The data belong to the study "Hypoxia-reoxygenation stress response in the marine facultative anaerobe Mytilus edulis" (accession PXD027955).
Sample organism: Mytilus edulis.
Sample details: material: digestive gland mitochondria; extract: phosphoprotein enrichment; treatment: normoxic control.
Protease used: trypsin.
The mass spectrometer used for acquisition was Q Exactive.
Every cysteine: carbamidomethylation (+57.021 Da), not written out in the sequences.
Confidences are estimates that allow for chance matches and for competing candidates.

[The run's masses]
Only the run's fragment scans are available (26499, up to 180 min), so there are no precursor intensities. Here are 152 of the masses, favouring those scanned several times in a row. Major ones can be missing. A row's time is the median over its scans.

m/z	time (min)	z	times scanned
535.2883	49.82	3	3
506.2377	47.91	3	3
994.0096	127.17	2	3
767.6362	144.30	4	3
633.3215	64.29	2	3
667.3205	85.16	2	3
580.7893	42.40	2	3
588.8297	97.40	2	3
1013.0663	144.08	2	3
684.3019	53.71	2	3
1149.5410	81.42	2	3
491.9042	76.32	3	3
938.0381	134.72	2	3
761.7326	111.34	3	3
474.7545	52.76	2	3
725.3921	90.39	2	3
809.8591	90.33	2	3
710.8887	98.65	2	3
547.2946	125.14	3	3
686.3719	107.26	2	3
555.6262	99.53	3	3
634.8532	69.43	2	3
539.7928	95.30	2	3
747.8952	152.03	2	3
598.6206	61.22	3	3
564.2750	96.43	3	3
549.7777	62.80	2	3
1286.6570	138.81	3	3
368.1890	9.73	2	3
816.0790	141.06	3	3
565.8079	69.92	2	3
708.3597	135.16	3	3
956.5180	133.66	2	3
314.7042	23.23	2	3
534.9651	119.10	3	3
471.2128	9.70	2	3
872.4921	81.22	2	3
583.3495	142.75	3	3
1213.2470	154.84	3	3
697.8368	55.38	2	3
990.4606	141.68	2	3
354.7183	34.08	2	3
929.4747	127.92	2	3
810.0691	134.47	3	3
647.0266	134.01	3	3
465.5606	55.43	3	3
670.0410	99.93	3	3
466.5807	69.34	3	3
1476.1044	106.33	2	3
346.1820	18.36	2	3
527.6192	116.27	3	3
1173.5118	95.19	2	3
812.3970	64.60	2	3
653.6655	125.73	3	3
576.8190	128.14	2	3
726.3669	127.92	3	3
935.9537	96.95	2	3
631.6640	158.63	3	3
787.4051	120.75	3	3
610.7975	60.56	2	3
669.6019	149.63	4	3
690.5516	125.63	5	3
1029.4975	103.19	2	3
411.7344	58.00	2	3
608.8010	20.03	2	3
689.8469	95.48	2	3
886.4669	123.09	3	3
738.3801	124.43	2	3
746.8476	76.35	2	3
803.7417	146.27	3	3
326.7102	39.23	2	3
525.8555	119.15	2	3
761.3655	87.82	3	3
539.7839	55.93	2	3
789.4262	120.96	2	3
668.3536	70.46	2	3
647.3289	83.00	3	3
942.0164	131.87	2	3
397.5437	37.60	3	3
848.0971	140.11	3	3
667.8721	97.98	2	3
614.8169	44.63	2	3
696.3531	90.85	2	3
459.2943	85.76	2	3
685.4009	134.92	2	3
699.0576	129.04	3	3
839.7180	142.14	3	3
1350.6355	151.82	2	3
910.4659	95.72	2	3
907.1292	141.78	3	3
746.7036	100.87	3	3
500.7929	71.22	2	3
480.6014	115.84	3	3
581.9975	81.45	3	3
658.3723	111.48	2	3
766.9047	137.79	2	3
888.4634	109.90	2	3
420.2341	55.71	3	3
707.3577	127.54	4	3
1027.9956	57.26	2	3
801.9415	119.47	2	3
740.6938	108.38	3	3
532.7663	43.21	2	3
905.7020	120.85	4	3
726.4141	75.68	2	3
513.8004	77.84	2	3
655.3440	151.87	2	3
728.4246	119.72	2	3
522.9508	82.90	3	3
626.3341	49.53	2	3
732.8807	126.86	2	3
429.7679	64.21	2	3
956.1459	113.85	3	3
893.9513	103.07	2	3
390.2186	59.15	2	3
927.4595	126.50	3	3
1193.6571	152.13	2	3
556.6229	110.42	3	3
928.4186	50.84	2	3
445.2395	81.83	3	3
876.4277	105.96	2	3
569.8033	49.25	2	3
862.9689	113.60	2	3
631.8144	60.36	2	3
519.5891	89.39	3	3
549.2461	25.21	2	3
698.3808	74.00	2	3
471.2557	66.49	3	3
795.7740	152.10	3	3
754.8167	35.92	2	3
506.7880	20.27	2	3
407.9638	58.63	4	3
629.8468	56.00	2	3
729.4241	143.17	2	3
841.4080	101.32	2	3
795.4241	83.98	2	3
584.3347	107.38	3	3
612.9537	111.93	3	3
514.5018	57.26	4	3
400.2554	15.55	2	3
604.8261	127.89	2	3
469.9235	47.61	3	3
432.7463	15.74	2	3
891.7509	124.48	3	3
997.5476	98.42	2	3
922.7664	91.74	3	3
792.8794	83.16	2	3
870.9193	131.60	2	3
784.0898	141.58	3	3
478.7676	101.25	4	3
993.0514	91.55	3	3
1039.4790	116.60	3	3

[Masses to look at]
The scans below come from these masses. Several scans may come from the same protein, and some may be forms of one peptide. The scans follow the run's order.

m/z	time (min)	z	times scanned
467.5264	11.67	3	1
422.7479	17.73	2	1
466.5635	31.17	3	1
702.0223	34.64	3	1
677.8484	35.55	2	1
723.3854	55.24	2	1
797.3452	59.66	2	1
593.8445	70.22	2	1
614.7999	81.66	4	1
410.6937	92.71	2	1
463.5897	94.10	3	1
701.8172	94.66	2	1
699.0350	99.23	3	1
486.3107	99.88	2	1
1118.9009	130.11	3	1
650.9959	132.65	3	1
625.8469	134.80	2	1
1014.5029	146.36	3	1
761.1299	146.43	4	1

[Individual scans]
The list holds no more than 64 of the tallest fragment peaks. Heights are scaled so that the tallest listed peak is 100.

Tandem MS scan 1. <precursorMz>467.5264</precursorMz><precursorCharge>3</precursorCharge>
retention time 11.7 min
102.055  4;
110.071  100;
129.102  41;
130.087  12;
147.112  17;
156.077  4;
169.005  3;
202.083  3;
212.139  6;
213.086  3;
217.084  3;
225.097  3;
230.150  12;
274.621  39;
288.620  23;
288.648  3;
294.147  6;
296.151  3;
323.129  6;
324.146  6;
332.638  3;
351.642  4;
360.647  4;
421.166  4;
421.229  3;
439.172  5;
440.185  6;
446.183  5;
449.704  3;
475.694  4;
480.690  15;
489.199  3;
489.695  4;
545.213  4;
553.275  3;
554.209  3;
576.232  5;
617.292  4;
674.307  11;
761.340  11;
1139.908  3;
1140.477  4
Marked peaks:
- 110.071: immonium H
- 129.102: y1-18
- 288.620: b4^2
- 147.112: y1
- 480.690: b9-18^2
- 130.087: y1-17
- 230.150: y2-64
- 761.340: y8-64
- 674.307: y7-64
- 294.147: y2
- 323.129: b5-18^2
- 324.146: b2
- 576.232: b4
- 446.183: b8^2
- 439.172: b3
- 421.166: b3-18
- 617.292: y6-64
- 102.055: immonium E
- 545.213: b10-18^2
- 351.642: b6-18^2
- 489.695: b9^2
- 360.647: b6^2
- 225.097: int. HS
- 554.209: b10^2
- 296.151: a2
- 202.083: int. NS
- 332.638: y6-17^2
- 217.084: int. SE
Top hit: HWDHSGGNSEM[Oxidation]K (prob. 0.99)
Source protein: PNKD (MEDL_34174, A0A8S3SS04)

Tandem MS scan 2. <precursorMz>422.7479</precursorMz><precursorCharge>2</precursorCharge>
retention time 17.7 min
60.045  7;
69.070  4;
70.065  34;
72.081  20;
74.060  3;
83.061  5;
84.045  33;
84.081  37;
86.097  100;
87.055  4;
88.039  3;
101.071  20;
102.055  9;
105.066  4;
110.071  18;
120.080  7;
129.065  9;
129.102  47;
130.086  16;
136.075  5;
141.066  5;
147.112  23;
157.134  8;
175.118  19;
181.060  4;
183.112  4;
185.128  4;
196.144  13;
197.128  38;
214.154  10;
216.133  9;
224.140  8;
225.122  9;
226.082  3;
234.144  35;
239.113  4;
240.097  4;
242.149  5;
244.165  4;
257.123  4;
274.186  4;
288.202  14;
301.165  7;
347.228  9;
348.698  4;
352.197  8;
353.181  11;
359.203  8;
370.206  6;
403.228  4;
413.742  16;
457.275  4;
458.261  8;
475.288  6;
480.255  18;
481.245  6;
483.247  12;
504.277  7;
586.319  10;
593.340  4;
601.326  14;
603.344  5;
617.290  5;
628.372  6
Marked peaks:
- 86.097: immonium L/I
- 129.102: y1-18
- 84.081: immonium K-17
- 234.144: y2
- 84.045: immonium Q-17
- 147.112: y1
- 101.071: a1
- 480.255: b4-18
- 413.742: prec-18^2
- 130.086: y1-17
- 353.181: b3-17
- 586.319: y5-17
- 214.154: a2
- 225.122: b2-17
- 347.228: y3
- 216.133: y2-18
- 352.197: b3-18
- 224.140: b2-18
- 458.261: y4-17
- 60.045: immonium S
- 475.288: y4
- 370.206: b3
- 242.149: b2
- 603.344: y5
- 257.123: int. QQ
- 593.340: b5-18
- 457.275: y4-18
Top hit: QLQQISK (prob. 0.99)
Source protein: Ufm1-specific protease 2 (MEDL_55837, A0A8S3UD21)

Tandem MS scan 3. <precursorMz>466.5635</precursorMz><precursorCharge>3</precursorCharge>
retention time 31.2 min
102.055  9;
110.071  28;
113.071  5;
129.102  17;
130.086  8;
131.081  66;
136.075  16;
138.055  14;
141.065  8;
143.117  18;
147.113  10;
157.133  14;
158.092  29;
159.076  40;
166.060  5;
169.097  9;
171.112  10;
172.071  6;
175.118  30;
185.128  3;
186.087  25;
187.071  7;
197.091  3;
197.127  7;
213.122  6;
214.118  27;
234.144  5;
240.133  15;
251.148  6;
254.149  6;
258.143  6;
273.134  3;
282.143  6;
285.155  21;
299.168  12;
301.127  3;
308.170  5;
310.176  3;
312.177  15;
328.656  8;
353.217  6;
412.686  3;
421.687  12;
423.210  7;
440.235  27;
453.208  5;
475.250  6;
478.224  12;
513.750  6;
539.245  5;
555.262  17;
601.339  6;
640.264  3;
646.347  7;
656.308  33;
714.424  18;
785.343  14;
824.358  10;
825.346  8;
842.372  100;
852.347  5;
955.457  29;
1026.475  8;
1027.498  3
Marked peaks:
- 842.372: y7
- 131.081: a2
- 159.076: b2
- 656.308: y5
- 175.118: y1
- 158.092: y1-17
- 955.457: y8
- 110.071: immonium H
- 214.118: int. VN
- 440.235: y3
- 186.087: int. NA
- 285.155: int. AVN
- 143.117: int. AV-28
- 555.262: y4
- 240.133: b3-18
- 312.177: y2
- 157.133: int. AL-28
- 785.343: y6
- 421.687: y7^2
- 299.168: int. NAL
- 478.224: y8^2
- 171.112: int. AV
- 824.358: y7-18
- 102.055: immonium E
- 825.346: y7-17
- 328.656: y5^2
- 141.065: b2-18
- 423.210: y3-17
- 187.071: int. GE
- 513.750: y9^2
- 258.143: b3
- 412.686: y7-18^2
- 185.128: int. AL
Top hit: SAVNALGETDQHR (prob. 0.99)
Source protein: Presenilin (MEDL_37426, A0A8S3STJ9)

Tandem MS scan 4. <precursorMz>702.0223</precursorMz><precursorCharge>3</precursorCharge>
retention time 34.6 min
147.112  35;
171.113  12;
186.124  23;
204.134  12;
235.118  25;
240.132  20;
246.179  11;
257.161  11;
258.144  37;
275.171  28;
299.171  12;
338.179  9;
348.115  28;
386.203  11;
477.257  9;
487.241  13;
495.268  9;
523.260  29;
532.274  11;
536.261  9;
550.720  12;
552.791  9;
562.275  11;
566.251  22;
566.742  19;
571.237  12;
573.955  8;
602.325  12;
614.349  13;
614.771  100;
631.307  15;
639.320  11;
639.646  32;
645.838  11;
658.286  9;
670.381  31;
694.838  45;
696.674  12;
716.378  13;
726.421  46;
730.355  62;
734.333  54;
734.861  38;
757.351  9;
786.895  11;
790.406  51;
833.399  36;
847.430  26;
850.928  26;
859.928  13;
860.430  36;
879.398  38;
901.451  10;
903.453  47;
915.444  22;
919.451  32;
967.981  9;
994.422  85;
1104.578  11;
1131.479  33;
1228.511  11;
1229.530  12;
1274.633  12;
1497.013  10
Marked peaks:
- 730.355: b13^2
- 903.453: y15^2
- 694.838: b12^2
- 734.861: y12^2
- 258.144: y2-17
- 147.112: y1
- 523.260: b5
- 275.171: y2
- 850.928: b15^2
- 915.444: b16^2
- 859.928: y14^2
- 299.171: b3
- 171.113: b2
- 562.275: b10^2
- 386.203: b4
- 532.274: y4
- 786.895: b14^2
- 257.161: y2-18
- 495.268: a5
- 338.179: int. SHI
Top hit: GLQSHISDREHQAIQEQK (prob. 0.99)
Source protein: VPS26 (MEDL_38990, A0A8S3SWG4)

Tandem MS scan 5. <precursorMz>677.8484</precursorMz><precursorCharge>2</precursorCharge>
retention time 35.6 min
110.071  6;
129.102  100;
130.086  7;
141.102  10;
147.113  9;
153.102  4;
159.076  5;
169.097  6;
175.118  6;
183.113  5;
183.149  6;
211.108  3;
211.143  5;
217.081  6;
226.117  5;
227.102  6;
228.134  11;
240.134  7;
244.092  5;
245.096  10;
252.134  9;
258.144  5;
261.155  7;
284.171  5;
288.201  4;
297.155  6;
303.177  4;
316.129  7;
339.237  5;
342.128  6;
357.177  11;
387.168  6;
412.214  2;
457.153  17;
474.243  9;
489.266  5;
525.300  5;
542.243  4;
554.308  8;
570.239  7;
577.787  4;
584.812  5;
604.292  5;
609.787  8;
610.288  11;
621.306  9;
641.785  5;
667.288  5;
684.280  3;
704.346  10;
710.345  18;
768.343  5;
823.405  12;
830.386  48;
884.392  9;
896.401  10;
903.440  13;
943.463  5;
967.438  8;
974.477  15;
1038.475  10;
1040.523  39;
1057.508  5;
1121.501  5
Marked peaks:
- 129.102: y1-18
- 830.386: y7
- 1040.523: y9
- 457.153: int. PEDD
- 147.113: y1
- 261.155: y2
- 570.239: int. PEDDI
- 130.086: y1-17
- 342.128: int. PED
- 297.155: b3-18
- 525.300: b5
- 604.292: y5
- 159.076: a2
- 489.266: y4
- 943.463: y8
- 339.237: int. KPL
- 667.288: int. PLPEDD
- 584.812: y10^2
- 684.280: int. PEDDIN
- 412.214: b4
Top hit: GEKPLPEDDINK (prob. 0.99)
Source protein: Eukaryotic translation initiation factor 3 subunit H (MEDL_46888, A0A8S3TZM4)
Another precursor seems to contribute: APM[Oxidation]AAQM[Oxidation]FGNAGR (2+), giving b2 169.097, y1 175.118, y3 303.177, b3 316.129, b4 387.168, y5 474.243, y6 621.306, y7 768.343, y8 896.401, y9 967.438, y10 1038.475

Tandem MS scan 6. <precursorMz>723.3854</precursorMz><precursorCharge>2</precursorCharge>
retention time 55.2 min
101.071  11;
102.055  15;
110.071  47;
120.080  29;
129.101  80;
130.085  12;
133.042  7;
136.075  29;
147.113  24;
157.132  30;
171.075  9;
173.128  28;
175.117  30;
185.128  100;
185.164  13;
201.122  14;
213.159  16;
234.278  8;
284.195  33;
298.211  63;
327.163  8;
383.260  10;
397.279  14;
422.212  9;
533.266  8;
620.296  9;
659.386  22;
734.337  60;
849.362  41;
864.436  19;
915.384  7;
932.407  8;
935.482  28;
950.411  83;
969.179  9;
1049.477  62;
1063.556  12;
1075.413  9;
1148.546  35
Marked peaks:
- 185.128: b2
- 950.411: y10
- 129.101: y1-18
- 298.211: b3
- 1049.477: y11
- 734.337: y8
- 849.362: y9
- 1148.546: y12
- 284.195: int. AIV
- 157.132: a2
- 147.113: y1
- 213.159: int. IV
- 397.279: b4
- 201.122: y2-17
- 185.164: int. IV-28
- 130.085: y1-17
- 383.260: int. AIVV
- 620.296: y6
- 533.266: y5
- 932.407: y10-18
Top hit: IAIVVTDGGSSNNAK (prob. 0.99)
Source protein: COL6A (MEDL_21149, A0A8S3RFS8)

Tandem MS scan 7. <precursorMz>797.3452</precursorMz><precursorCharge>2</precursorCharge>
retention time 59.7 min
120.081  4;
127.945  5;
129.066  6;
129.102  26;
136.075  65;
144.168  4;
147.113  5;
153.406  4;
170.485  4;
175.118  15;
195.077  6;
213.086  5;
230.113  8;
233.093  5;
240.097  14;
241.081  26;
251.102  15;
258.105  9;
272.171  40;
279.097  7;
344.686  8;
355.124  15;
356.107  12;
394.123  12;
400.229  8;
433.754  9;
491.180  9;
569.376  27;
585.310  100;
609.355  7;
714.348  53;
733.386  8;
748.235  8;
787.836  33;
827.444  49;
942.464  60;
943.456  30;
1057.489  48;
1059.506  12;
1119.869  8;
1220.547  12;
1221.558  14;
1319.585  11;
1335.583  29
Marked peaks:
- 585.310: y5
- 136.075: immonium Y
- 942.464: y8
- 714.348: y6
- 827.444: y7
- 1057.489: y9
- 272.171: y2
- 787.836: prec-18^2
- 1335.583: y11
- 241.081: b2-17
- 251.102: int. DY-28
- 175.118: y1
- 355.124: b3-18
- 240.097: b2-18
- 1221.558: y10 13C
- 394.123: int. DYD
- 1220.547: y10
- 356.107: b3-17
- 258.105: b2
- 400.229: y3
- 230.113: a2
- 748.235: b6-18
- 279.097: int. DY
Top hit: QEDYDDLEGQQPR via the M+1 peak (prob. 0.99)
Source protein: Presenilin (MEDL_37426, A0A8S3STJ9)

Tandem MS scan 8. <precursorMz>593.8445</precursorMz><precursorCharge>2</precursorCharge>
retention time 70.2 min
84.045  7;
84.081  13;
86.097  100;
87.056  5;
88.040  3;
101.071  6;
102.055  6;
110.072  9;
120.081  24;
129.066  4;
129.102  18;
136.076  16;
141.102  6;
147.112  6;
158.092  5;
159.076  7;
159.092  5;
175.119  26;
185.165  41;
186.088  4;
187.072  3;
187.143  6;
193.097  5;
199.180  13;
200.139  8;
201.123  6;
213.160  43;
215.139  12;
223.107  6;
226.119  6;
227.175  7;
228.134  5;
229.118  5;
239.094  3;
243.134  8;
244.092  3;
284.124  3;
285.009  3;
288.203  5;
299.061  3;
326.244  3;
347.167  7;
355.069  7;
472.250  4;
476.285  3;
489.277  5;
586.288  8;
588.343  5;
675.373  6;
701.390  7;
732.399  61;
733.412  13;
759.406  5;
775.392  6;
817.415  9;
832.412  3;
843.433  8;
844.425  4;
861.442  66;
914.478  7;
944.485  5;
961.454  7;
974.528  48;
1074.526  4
Marked peaks:
- 86.097: immonium L/I
- 861.442: y8
- 732.399: y7
- 974.528: y9
- 213.160: b2
- 185.165: a2
- 175.119: y1
- 199.180: int. LI-28
- 215.139: int. IE-28
- 243.134: int. IE
- 843.433: y8-18
- 84.045: immonium E-18
- 227.175: int. LI
- 159.076: int. EG-28
- 675.373: y6
- 102.055: immonium E
- 201.123: int. SL
- 489.277: y4
- 158.092: y1-17
- 588.343: y5
- 87.056: immonium N
- 288.203: y2
- 472.250: y4-17
- 326.244: b3
- 187.072: int. EG
Top hit: VLIEGSVNSLR (prob. 0.99)
Source protein: Actin-related protein 2/3 complex subunit 4 (MEDL_25576, A0A8S3RSY3)

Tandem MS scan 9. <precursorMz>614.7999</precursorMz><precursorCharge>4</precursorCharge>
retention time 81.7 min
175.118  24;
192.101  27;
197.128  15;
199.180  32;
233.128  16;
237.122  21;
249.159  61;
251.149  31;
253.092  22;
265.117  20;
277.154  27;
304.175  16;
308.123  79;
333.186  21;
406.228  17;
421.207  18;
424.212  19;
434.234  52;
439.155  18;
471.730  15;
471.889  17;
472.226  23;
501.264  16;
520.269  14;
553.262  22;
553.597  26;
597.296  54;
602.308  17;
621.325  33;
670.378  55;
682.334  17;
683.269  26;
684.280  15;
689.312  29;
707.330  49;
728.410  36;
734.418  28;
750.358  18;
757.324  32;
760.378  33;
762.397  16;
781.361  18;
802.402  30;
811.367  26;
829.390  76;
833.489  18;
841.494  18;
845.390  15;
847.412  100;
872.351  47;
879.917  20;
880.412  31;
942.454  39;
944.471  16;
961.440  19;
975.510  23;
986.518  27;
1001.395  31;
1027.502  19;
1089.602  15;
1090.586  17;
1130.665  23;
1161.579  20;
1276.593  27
Marked peaks:
- 847.412: y8
- 308.123: b3
- 829.390: y15^2
- 707.330: y13^2
- 621.325: y6
- 880.412: y16^2 13C
- 1276.593: y12
- 553.597: y15^3 13C
- 472.226: y13^3 13C
- 975.510: y9
- 553.262: y15^3
- 1161.579: y11
- 879.917: y16^2
- 424.212: y8^2
- 961.440: y17^2
- 750.358: y7
- 421.207: b4
- 439.155: int. HDAD
- 471.889: y13^3
- 406.228: y4
- 520.269: y5
Top hit: SGYLIYTPFHDADKPETNTGTK via the M+1 peak (prob. 0.99)
Source protein: Presenilin (MEDL_37426, A0A8S3STJ9)

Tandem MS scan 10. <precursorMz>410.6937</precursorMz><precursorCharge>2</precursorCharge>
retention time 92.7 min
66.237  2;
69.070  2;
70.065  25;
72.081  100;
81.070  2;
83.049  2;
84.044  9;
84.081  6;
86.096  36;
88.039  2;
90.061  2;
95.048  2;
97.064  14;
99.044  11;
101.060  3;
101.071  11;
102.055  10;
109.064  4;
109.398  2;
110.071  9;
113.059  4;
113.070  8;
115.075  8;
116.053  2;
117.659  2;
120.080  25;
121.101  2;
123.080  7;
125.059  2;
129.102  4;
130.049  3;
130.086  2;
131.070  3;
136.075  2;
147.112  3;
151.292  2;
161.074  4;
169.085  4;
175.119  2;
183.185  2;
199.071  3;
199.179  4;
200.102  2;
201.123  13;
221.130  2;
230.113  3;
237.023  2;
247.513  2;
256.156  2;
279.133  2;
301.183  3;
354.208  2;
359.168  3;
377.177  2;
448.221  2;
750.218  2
Marked peaks: nothing assigned
Top hit: not identified

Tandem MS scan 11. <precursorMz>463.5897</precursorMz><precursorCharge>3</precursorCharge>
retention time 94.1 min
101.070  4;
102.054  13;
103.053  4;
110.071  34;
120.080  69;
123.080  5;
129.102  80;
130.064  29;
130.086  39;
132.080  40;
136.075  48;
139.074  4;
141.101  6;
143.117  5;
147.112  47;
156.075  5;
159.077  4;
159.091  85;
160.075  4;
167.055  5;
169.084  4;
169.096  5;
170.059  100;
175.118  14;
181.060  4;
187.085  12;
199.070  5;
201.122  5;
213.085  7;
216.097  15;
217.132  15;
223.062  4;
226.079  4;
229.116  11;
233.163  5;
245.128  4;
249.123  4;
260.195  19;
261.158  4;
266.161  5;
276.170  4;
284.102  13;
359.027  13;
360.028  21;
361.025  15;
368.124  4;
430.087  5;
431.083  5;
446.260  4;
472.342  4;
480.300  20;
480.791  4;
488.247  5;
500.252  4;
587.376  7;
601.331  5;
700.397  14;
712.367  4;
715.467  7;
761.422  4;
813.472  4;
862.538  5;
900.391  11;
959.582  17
Marked peaks:
- 159.091: immonium W
- 129.102: y1-18
- 120.080: immonium F
- 147.112: y1
- 130.086: y1-17
- 480.300: y8^2
- 260.195: y2
- 959.582: y8
- 700.397: int. PFKDLV
- 284.102: b2-17
- 102.054: immonium E
- 900.391: b7-17
- 587.376: y5
- 715.467: y6
- 488.247: int. PFKD
- 601.331: int. PFKDL
- 862.538: y7
- 472.342: y4
Top hit: WNEPFKDLVIK (prob. 0.99)
Source protein: UFL1 (MEDL_50598, A0A8S3UB82)

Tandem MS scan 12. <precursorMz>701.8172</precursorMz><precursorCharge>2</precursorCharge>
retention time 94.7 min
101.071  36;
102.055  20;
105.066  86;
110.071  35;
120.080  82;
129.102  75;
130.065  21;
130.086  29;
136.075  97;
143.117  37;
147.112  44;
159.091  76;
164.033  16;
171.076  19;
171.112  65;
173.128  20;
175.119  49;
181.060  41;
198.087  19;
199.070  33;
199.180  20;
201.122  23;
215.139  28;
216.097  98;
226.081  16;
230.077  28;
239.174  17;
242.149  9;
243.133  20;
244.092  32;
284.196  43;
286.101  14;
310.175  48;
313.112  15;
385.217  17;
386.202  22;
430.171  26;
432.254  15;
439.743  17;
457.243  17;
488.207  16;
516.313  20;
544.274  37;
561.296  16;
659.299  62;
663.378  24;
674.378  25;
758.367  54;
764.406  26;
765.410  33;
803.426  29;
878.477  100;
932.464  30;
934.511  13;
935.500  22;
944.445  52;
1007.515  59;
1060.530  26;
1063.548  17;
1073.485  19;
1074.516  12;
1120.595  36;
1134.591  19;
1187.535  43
Marked peaks:
- 216.097: b2
- 136.075: immonium Y
- 120.080: immonium F
- 159.091: immonium W
- 129.102: y1-18
- 659.299: y5
- 758.367: y6
- 944.445: y7
- 310.175: y2
- 147.112: y1
- 1187.535: y9
- 544.274: y4
- 101.071: immonium Q
- 199.070: b2-17
- 130.086: y1-17
- 430.171: int. NEW
- 102.055: immonium E
- 1073.485: y8
- 198.087: b2-18
- 457.243: y3
- 313.112: b3-17
Top hit: SQNEWVDSFYK (prob. 0.99)
Source protein: UFL1 (MEDL_50598, A0A8S3UB82)
Another precursor seems to contribute: VALLESQFLQQK (2+), giving b2 171.112, b3 284.196, y4 516.313, y5 663.378, y8 1007.515, y9 1120.595

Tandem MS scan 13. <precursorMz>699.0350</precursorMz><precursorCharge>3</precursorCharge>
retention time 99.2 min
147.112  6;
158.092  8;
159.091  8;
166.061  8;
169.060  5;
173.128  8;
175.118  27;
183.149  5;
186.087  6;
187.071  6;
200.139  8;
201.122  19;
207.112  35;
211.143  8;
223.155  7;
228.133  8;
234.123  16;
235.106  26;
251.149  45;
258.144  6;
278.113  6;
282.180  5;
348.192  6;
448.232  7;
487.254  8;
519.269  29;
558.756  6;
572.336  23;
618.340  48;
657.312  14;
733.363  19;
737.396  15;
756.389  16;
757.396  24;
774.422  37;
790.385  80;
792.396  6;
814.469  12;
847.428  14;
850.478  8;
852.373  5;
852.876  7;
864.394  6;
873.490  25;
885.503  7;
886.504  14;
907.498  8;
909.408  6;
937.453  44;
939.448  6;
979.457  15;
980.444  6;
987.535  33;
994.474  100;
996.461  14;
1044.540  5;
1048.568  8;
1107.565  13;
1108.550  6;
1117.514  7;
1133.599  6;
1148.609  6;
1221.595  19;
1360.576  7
Marked peaks:
- 994.474: y9
- 790.385: y7
- 618.340: y5
- 251.149: b2
- 937.453: y8
- 774.422: b8
- 987.535: b10
- 519.269: y4
- 175.118: y1
- 873.490: b9
- 757.396: b8-17
- 1221.595: y11
- 733.363: y6
- 1107.565: y10
- 200.139: int. NL-28
- 211.143: int. PL
- 228.133: int. NL
- 158.092: y1-17
- 448.232: y3
- 223.155: a2
- 186.087: int. GQ
- 282.180: int. PLA
- 183.149: int. PL-28
Top hit: IHPLAGQGVNLGFGDVACLR via the M+1 peak (prob. 0.99)
Source protein: Ubiquinone biosynthesis monooxygenase COQ6, mitochondrial (MEDL_843, A0A8S3PNP3)

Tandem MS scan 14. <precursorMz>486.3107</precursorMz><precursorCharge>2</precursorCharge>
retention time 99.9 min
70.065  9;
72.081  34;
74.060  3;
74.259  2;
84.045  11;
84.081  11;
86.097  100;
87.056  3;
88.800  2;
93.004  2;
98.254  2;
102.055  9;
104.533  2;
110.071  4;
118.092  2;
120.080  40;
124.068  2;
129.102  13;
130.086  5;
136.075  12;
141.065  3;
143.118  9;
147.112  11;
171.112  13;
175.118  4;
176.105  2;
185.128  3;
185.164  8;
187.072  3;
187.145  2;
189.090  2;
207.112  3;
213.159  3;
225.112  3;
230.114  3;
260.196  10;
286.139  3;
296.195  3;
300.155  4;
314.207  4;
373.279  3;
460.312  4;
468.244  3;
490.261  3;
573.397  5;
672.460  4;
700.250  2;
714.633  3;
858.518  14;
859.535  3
Marked peaks:
- 86.097: immonium L/I
- 72.081: immonium V
- 858.518: y8
- 129.102: y1-18
- 171.112: b2
- 84.081: immonium K-17
- 84.045: immonium E-18
- 147.112: y1
- 260.196: y2
- 143.118: a2
- 102.055: immonium E
- 185.164: int. VL-28
- 573.397: y5
- 130.086: y1-17
- 460.312: y4
- 314.207: int. LSI
- 672.460: y6
- 300.155: b3
- 213.159: int. VL
- 187.072: int. GE
- 296.195: int. LSI-18
- 373.279: y3
- 286.139: int. GEV
Top hit: LGEVLSILK (prob. 0.99)
Source protein: ARHGAP29_45 (MEDL_67309, A0A8S3VDJ3)

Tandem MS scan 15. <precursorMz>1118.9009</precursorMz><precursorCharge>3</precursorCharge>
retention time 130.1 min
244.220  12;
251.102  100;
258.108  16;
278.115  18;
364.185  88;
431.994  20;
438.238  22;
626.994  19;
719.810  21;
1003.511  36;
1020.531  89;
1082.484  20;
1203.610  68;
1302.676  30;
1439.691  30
Marked peaks:
- 251.102: b2
- 364.185: b3
- 1203.610: y11
- 1003.511: y9
- 1302.676: y12
- 1439.691: b27^2
Top hit: SYIIPGITPGHDGLDQNSWVTVQLNDGSEIK via the M+1 peak (prob. 0.40) / SYIIPGITPGHDGLDQN[Deamidated]SWVTVQLNDGSEIK (prob. 0.15) / anything else (prob. 0.45)
Source protein: Ubiquinone biosynthesis monooxygenase COQ6, mitochondrial (MEDL_843, A0A8S3PNP3), if the peptide is right

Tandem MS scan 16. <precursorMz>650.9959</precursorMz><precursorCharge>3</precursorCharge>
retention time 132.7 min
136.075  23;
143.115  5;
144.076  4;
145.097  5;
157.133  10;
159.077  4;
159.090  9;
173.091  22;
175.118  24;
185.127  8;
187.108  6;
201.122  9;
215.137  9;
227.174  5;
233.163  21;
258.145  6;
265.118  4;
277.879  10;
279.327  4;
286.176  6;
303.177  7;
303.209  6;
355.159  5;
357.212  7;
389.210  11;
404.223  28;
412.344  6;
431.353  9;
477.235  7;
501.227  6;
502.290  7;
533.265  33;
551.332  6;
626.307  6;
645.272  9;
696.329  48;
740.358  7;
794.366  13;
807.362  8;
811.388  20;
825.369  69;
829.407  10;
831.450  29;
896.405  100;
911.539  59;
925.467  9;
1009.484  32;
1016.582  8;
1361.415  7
Marked peaks:
- 896.405: y7
- 825.369: y6
- 696.329: y5
- 533.265: y4
- 1009.484: y8
- 404.223: y3
- 175.118: y1
- 136.075: immonium Y
- 811.388: b9-18
- 829.407: b9
- 157.133: int. LA-28
- 201.122: int. SL
- 807.362: y6-18
- 185.127: int. LA
- 303.177: y2
- 740.358: b8-18
- 477.235: int. LAEY
- 258.145: int. LGS
- 501.227: b5
- 227.174: int. LL
- 144.076: a2
- 159.077: int. GT
Top hit: NGTDLGSLALLAEYETQR (prob. 0.99)
Source protein: Ubiquinone biosynthesis monooxygenase COQ6, mitochondrial (MEDL_843, A0A8S3PNP3)

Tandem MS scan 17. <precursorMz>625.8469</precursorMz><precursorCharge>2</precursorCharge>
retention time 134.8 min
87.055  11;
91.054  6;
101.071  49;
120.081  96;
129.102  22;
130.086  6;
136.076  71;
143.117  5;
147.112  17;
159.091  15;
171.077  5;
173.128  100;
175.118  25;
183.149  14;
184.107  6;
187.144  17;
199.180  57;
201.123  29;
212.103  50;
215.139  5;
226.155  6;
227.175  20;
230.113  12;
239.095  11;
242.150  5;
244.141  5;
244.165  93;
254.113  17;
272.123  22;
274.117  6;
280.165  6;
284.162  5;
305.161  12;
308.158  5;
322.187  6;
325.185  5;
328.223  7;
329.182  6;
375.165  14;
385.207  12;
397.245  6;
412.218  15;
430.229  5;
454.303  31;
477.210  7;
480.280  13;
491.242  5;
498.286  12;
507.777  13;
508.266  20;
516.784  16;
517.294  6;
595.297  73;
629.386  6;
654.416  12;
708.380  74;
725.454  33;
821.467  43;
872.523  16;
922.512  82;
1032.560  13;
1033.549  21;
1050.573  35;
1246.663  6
Marked peaks:
- 173.128: a2
- 120.081: immonium F
- 922.512: y7
- 708.380: y5
- 595.297: y4
- 199.180: int. LI-28
- 212.103: int. QT-18
- 101.071: immonium Q
- 821.467: y6
- 1050.573: y8
- 201.123: b2
- 175.118: y1
- 1033.549: y8-17
- 227.175: int. LI
- 508.266: y3
- 187.144: int. TL-28
- 516.784: y8-18^2
- 159.091: immonium W
- 412.218: b4-18
- 1032.560: y8-18
- 230.113: int. QT
- 305.161: y2-17
- 328.223: int. TLI
- 274.117: int. SW
- 329.182: b3
- 322.187: y2
- 215.139: int. TL
- 430.229: b4
- 242.150: int. LQ
- 491.242: y3-17
Top hit: SLQTLISWFR (prob. 0.99)
Source protein: Ufm1-specific protease 2 (MEDL_55837, A0A8S3UD21)

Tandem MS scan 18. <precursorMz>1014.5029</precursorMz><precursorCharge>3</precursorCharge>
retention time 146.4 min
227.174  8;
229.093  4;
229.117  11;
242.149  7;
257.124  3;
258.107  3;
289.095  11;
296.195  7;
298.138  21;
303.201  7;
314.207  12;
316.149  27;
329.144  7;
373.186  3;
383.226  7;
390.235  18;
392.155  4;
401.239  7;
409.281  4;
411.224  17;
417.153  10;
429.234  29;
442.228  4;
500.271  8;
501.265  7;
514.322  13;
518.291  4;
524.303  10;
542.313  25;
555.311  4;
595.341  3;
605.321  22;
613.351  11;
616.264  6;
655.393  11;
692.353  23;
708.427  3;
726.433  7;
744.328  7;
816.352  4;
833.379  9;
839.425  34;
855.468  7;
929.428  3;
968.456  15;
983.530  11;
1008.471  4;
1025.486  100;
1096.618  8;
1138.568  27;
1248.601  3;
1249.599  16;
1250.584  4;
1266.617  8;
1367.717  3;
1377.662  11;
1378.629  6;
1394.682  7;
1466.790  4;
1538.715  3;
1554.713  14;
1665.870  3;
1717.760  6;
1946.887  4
Marked peaks:
- 1025.486: y10
- 839.425: y8
- 429.234: b4
- 1138.568: y11
- 316.149: b3
- 542.313: b5
- 692.353: y7
- 605.321: y6
- 298.138: b3-18
- 390.235: y4
- 411.224: b4-18
- 1249.599: y12-17
- 968.456: y9
- 1554.713: y14
- 514.322: a5
- 314.207: int. SLL
- 983.530: b9
- 289.095: int. CQ
- 655.393: b6
- 1377.662: y13-17
- 229.117: b2
- 417.153: int. CQQ
- 524.303: b5-18
- 1096.618: b10
- 500.271: y5-18
- 1266.617: y12
- 227.174: int. LL
- 303.201: y3
- 1394.682: y13
- 242.149: int. QI
- 855.468: b8
- 726.433: b7
- 401.239: a4
- 501.265: y5-17
- 296.195: int. SLL-18
- 329.144: int. AEQ
- 1717.760: y15
- 392.155: int. NNY
- 1250.584: y22^2
- 1008.471: y10-17
- 442.228: int. LAEQ
- 518.291: y5
- 229.093: int. NN
- 258.107: int. EQ
- 1248.601: y12-18
- 257.124: int. QQ
- 708.427: b7-18
Top hit: LDSLLLAEQINNYCQQIGEFSSQSVGK (prob. 0.99)
Source protein: Eukaryotic translation initiation factor 3 subunit H (MEDL_46888, A0A8S3TZM4)

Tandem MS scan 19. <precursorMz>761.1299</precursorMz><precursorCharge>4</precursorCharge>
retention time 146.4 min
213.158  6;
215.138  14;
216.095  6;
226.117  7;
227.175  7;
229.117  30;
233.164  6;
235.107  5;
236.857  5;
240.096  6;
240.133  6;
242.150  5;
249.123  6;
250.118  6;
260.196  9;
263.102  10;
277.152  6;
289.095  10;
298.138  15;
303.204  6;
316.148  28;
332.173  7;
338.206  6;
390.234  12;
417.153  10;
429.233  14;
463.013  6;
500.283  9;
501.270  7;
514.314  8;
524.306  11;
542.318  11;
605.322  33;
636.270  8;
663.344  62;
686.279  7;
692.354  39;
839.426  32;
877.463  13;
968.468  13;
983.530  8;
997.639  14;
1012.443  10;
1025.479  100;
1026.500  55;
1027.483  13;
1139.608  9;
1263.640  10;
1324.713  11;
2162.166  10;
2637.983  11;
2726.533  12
The same neutral mass as scan 18, in a different charge state and at about the same time. Shared peaks include that scan's b9, y3, y4, y6, y7, y8, y9 and y10.
Marked peaks:
- 1025.479: y10
- 692.354: y7
- 605.322: y6
- 839.426: y8
- 229.117: b2
- 316.148: b3
- 298.138: b3-18
- 429.233: b4
- 968.468: y9
- 390.234: y4
- 542.318: b5
- 1324.713: b12
- 524.306: b5-18
- 417.153: int. CQQ
- 289.095: int. CQ
- 500.283: y5-18
- 983.530: b9
- 501.270: y5-17
- 227.175: int. LL
- 216.095: int. SQ
- 303.204: y3
- 235.107: int. FS
- 242.150: int. QI
Top hit: LDSLLLAEQINNYCQQIGEFSSQSVGK (prob. 0.99)
Source protein: Eukaryotic translation initiation factor 3 subunit H (MEDL_46888, A0A8S3TZM4)

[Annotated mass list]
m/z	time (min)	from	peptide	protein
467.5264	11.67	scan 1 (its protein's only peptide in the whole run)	HWDHSGGNSEM[Oxidation]K	PNKD (A0A8S3SS04) (rests on one peptide)
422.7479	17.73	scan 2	QLQQISK	Ufm1-specific protease 2 (A0A8S3UD21)
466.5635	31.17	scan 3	SAVNALGETDQHR	Presenilin (A0A8S3STJ9)
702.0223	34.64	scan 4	GLQSHISDREHQAIQEQK	VPS26 (A0A8S3SWG4)
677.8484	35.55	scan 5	GEKPLPEDDINK	Eukaryotic translation initiation factor 3 subunit H (A0A8S3TZM4)
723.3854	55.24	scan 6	IAIVVTDGGSSNNAK	COL6A (A0A8S3RFS8)
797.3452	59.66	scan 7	QEDYDDLEGQQPR via the M+1 peak	Presenilin (A0A8S3STJ9)
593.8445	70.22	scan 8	VLIEGSVNSLR	Actin-related protein 2/3 complex subunit 4 (A0A8S3RSY3)
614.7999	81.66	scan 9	SGYLIYTPFHDADKPETNTGTK via the M+1 peak	Presenilin (A0A8S3STJ9)
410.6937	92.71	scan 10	not assigned	-
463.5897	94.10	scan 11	WNEPFKDLVIK	UFL1 (A0A8S3UB82)
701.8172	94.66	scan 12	SQNEWVDSFYK	UFL1 (A0A8S3UB82)
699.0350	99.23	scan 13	IHPLAGQGVNLGFGDVACLR via the M+1 peak	Ubiquinone biosynthesis monooxygenase COQ6, mitochondrial (A0A8S3PNP3)
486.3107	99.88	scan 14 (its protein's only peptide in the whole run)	LGEVLSILK	ARHGAP29_45 (A0A8S3VDJ3) (rests on one peptide)
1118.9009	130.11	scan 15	SYIIPGITPGHDGLDQNSWVTVQLNDGSEIK via the M+1 peak (only a guess)	Ubiquinone biosynthesis monooxygenase COQ6, mitochondrial (A0A8S3PNP3), if the peptide is right
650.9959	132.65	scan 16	NGTDLGSLALLAEYETQR	Ubiquinone biosynthesis monooxygenase COQ6, mitochondrial (A0A8S3PNP3)
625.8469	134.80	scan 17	SLQTLISWFR	Ufm1-specific protease 2 (A0A8S3UD21)
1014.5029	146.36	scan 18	LDSLLLAEQINNYCQQIGEFSSQSVGK	Eukaryotic translation initiation factor 3 subunit H (A0A8S3TZM4)
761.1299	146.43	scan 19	LDSLLLAEQINNYCQQIGEFSSQSVGK	Eukaryotic translation initiation factor 3 subunit H (A0A8S3TZM4)

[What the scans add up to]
- Scans 2 and 17: 2 peptides of Ufm1-specific protease 2 (MEDL_55837, A0A8S3UD21). These scans cover residues 14-20 and 418-427 of its 581 residues.
- Scans 3, 7 and 9: 3 peptides of Presenilin (MEDL_37426, A0A8S3STJ9). These scans cover residues 32-44, 110-131 and 374-386 of its 499 residues.
- Scans 5, 18 and 19: 2 peptides of Eukaryotic translation initiation factor 3 subunit H (MEDL_46888, A0A8S3TZM4). These scans cover residues 267-278 and 289-315 of its 329 residues.
- Scans 11 and 12: 2 peptides of UFL1 (MEDL_50598, A0A8S3UB82). These scans cover residues 251-261 and 368-378 of its 733 residues.
- Scans 13 and 16: 2 peptides of Ubiquinone biosynthesis monooxygenase COQ6, mitochondrial (MEDL_843, A0A8S3PNP3). These scans cover residues 378-397 and 406-423 of its 475 residues. Scan 15 may belong here too.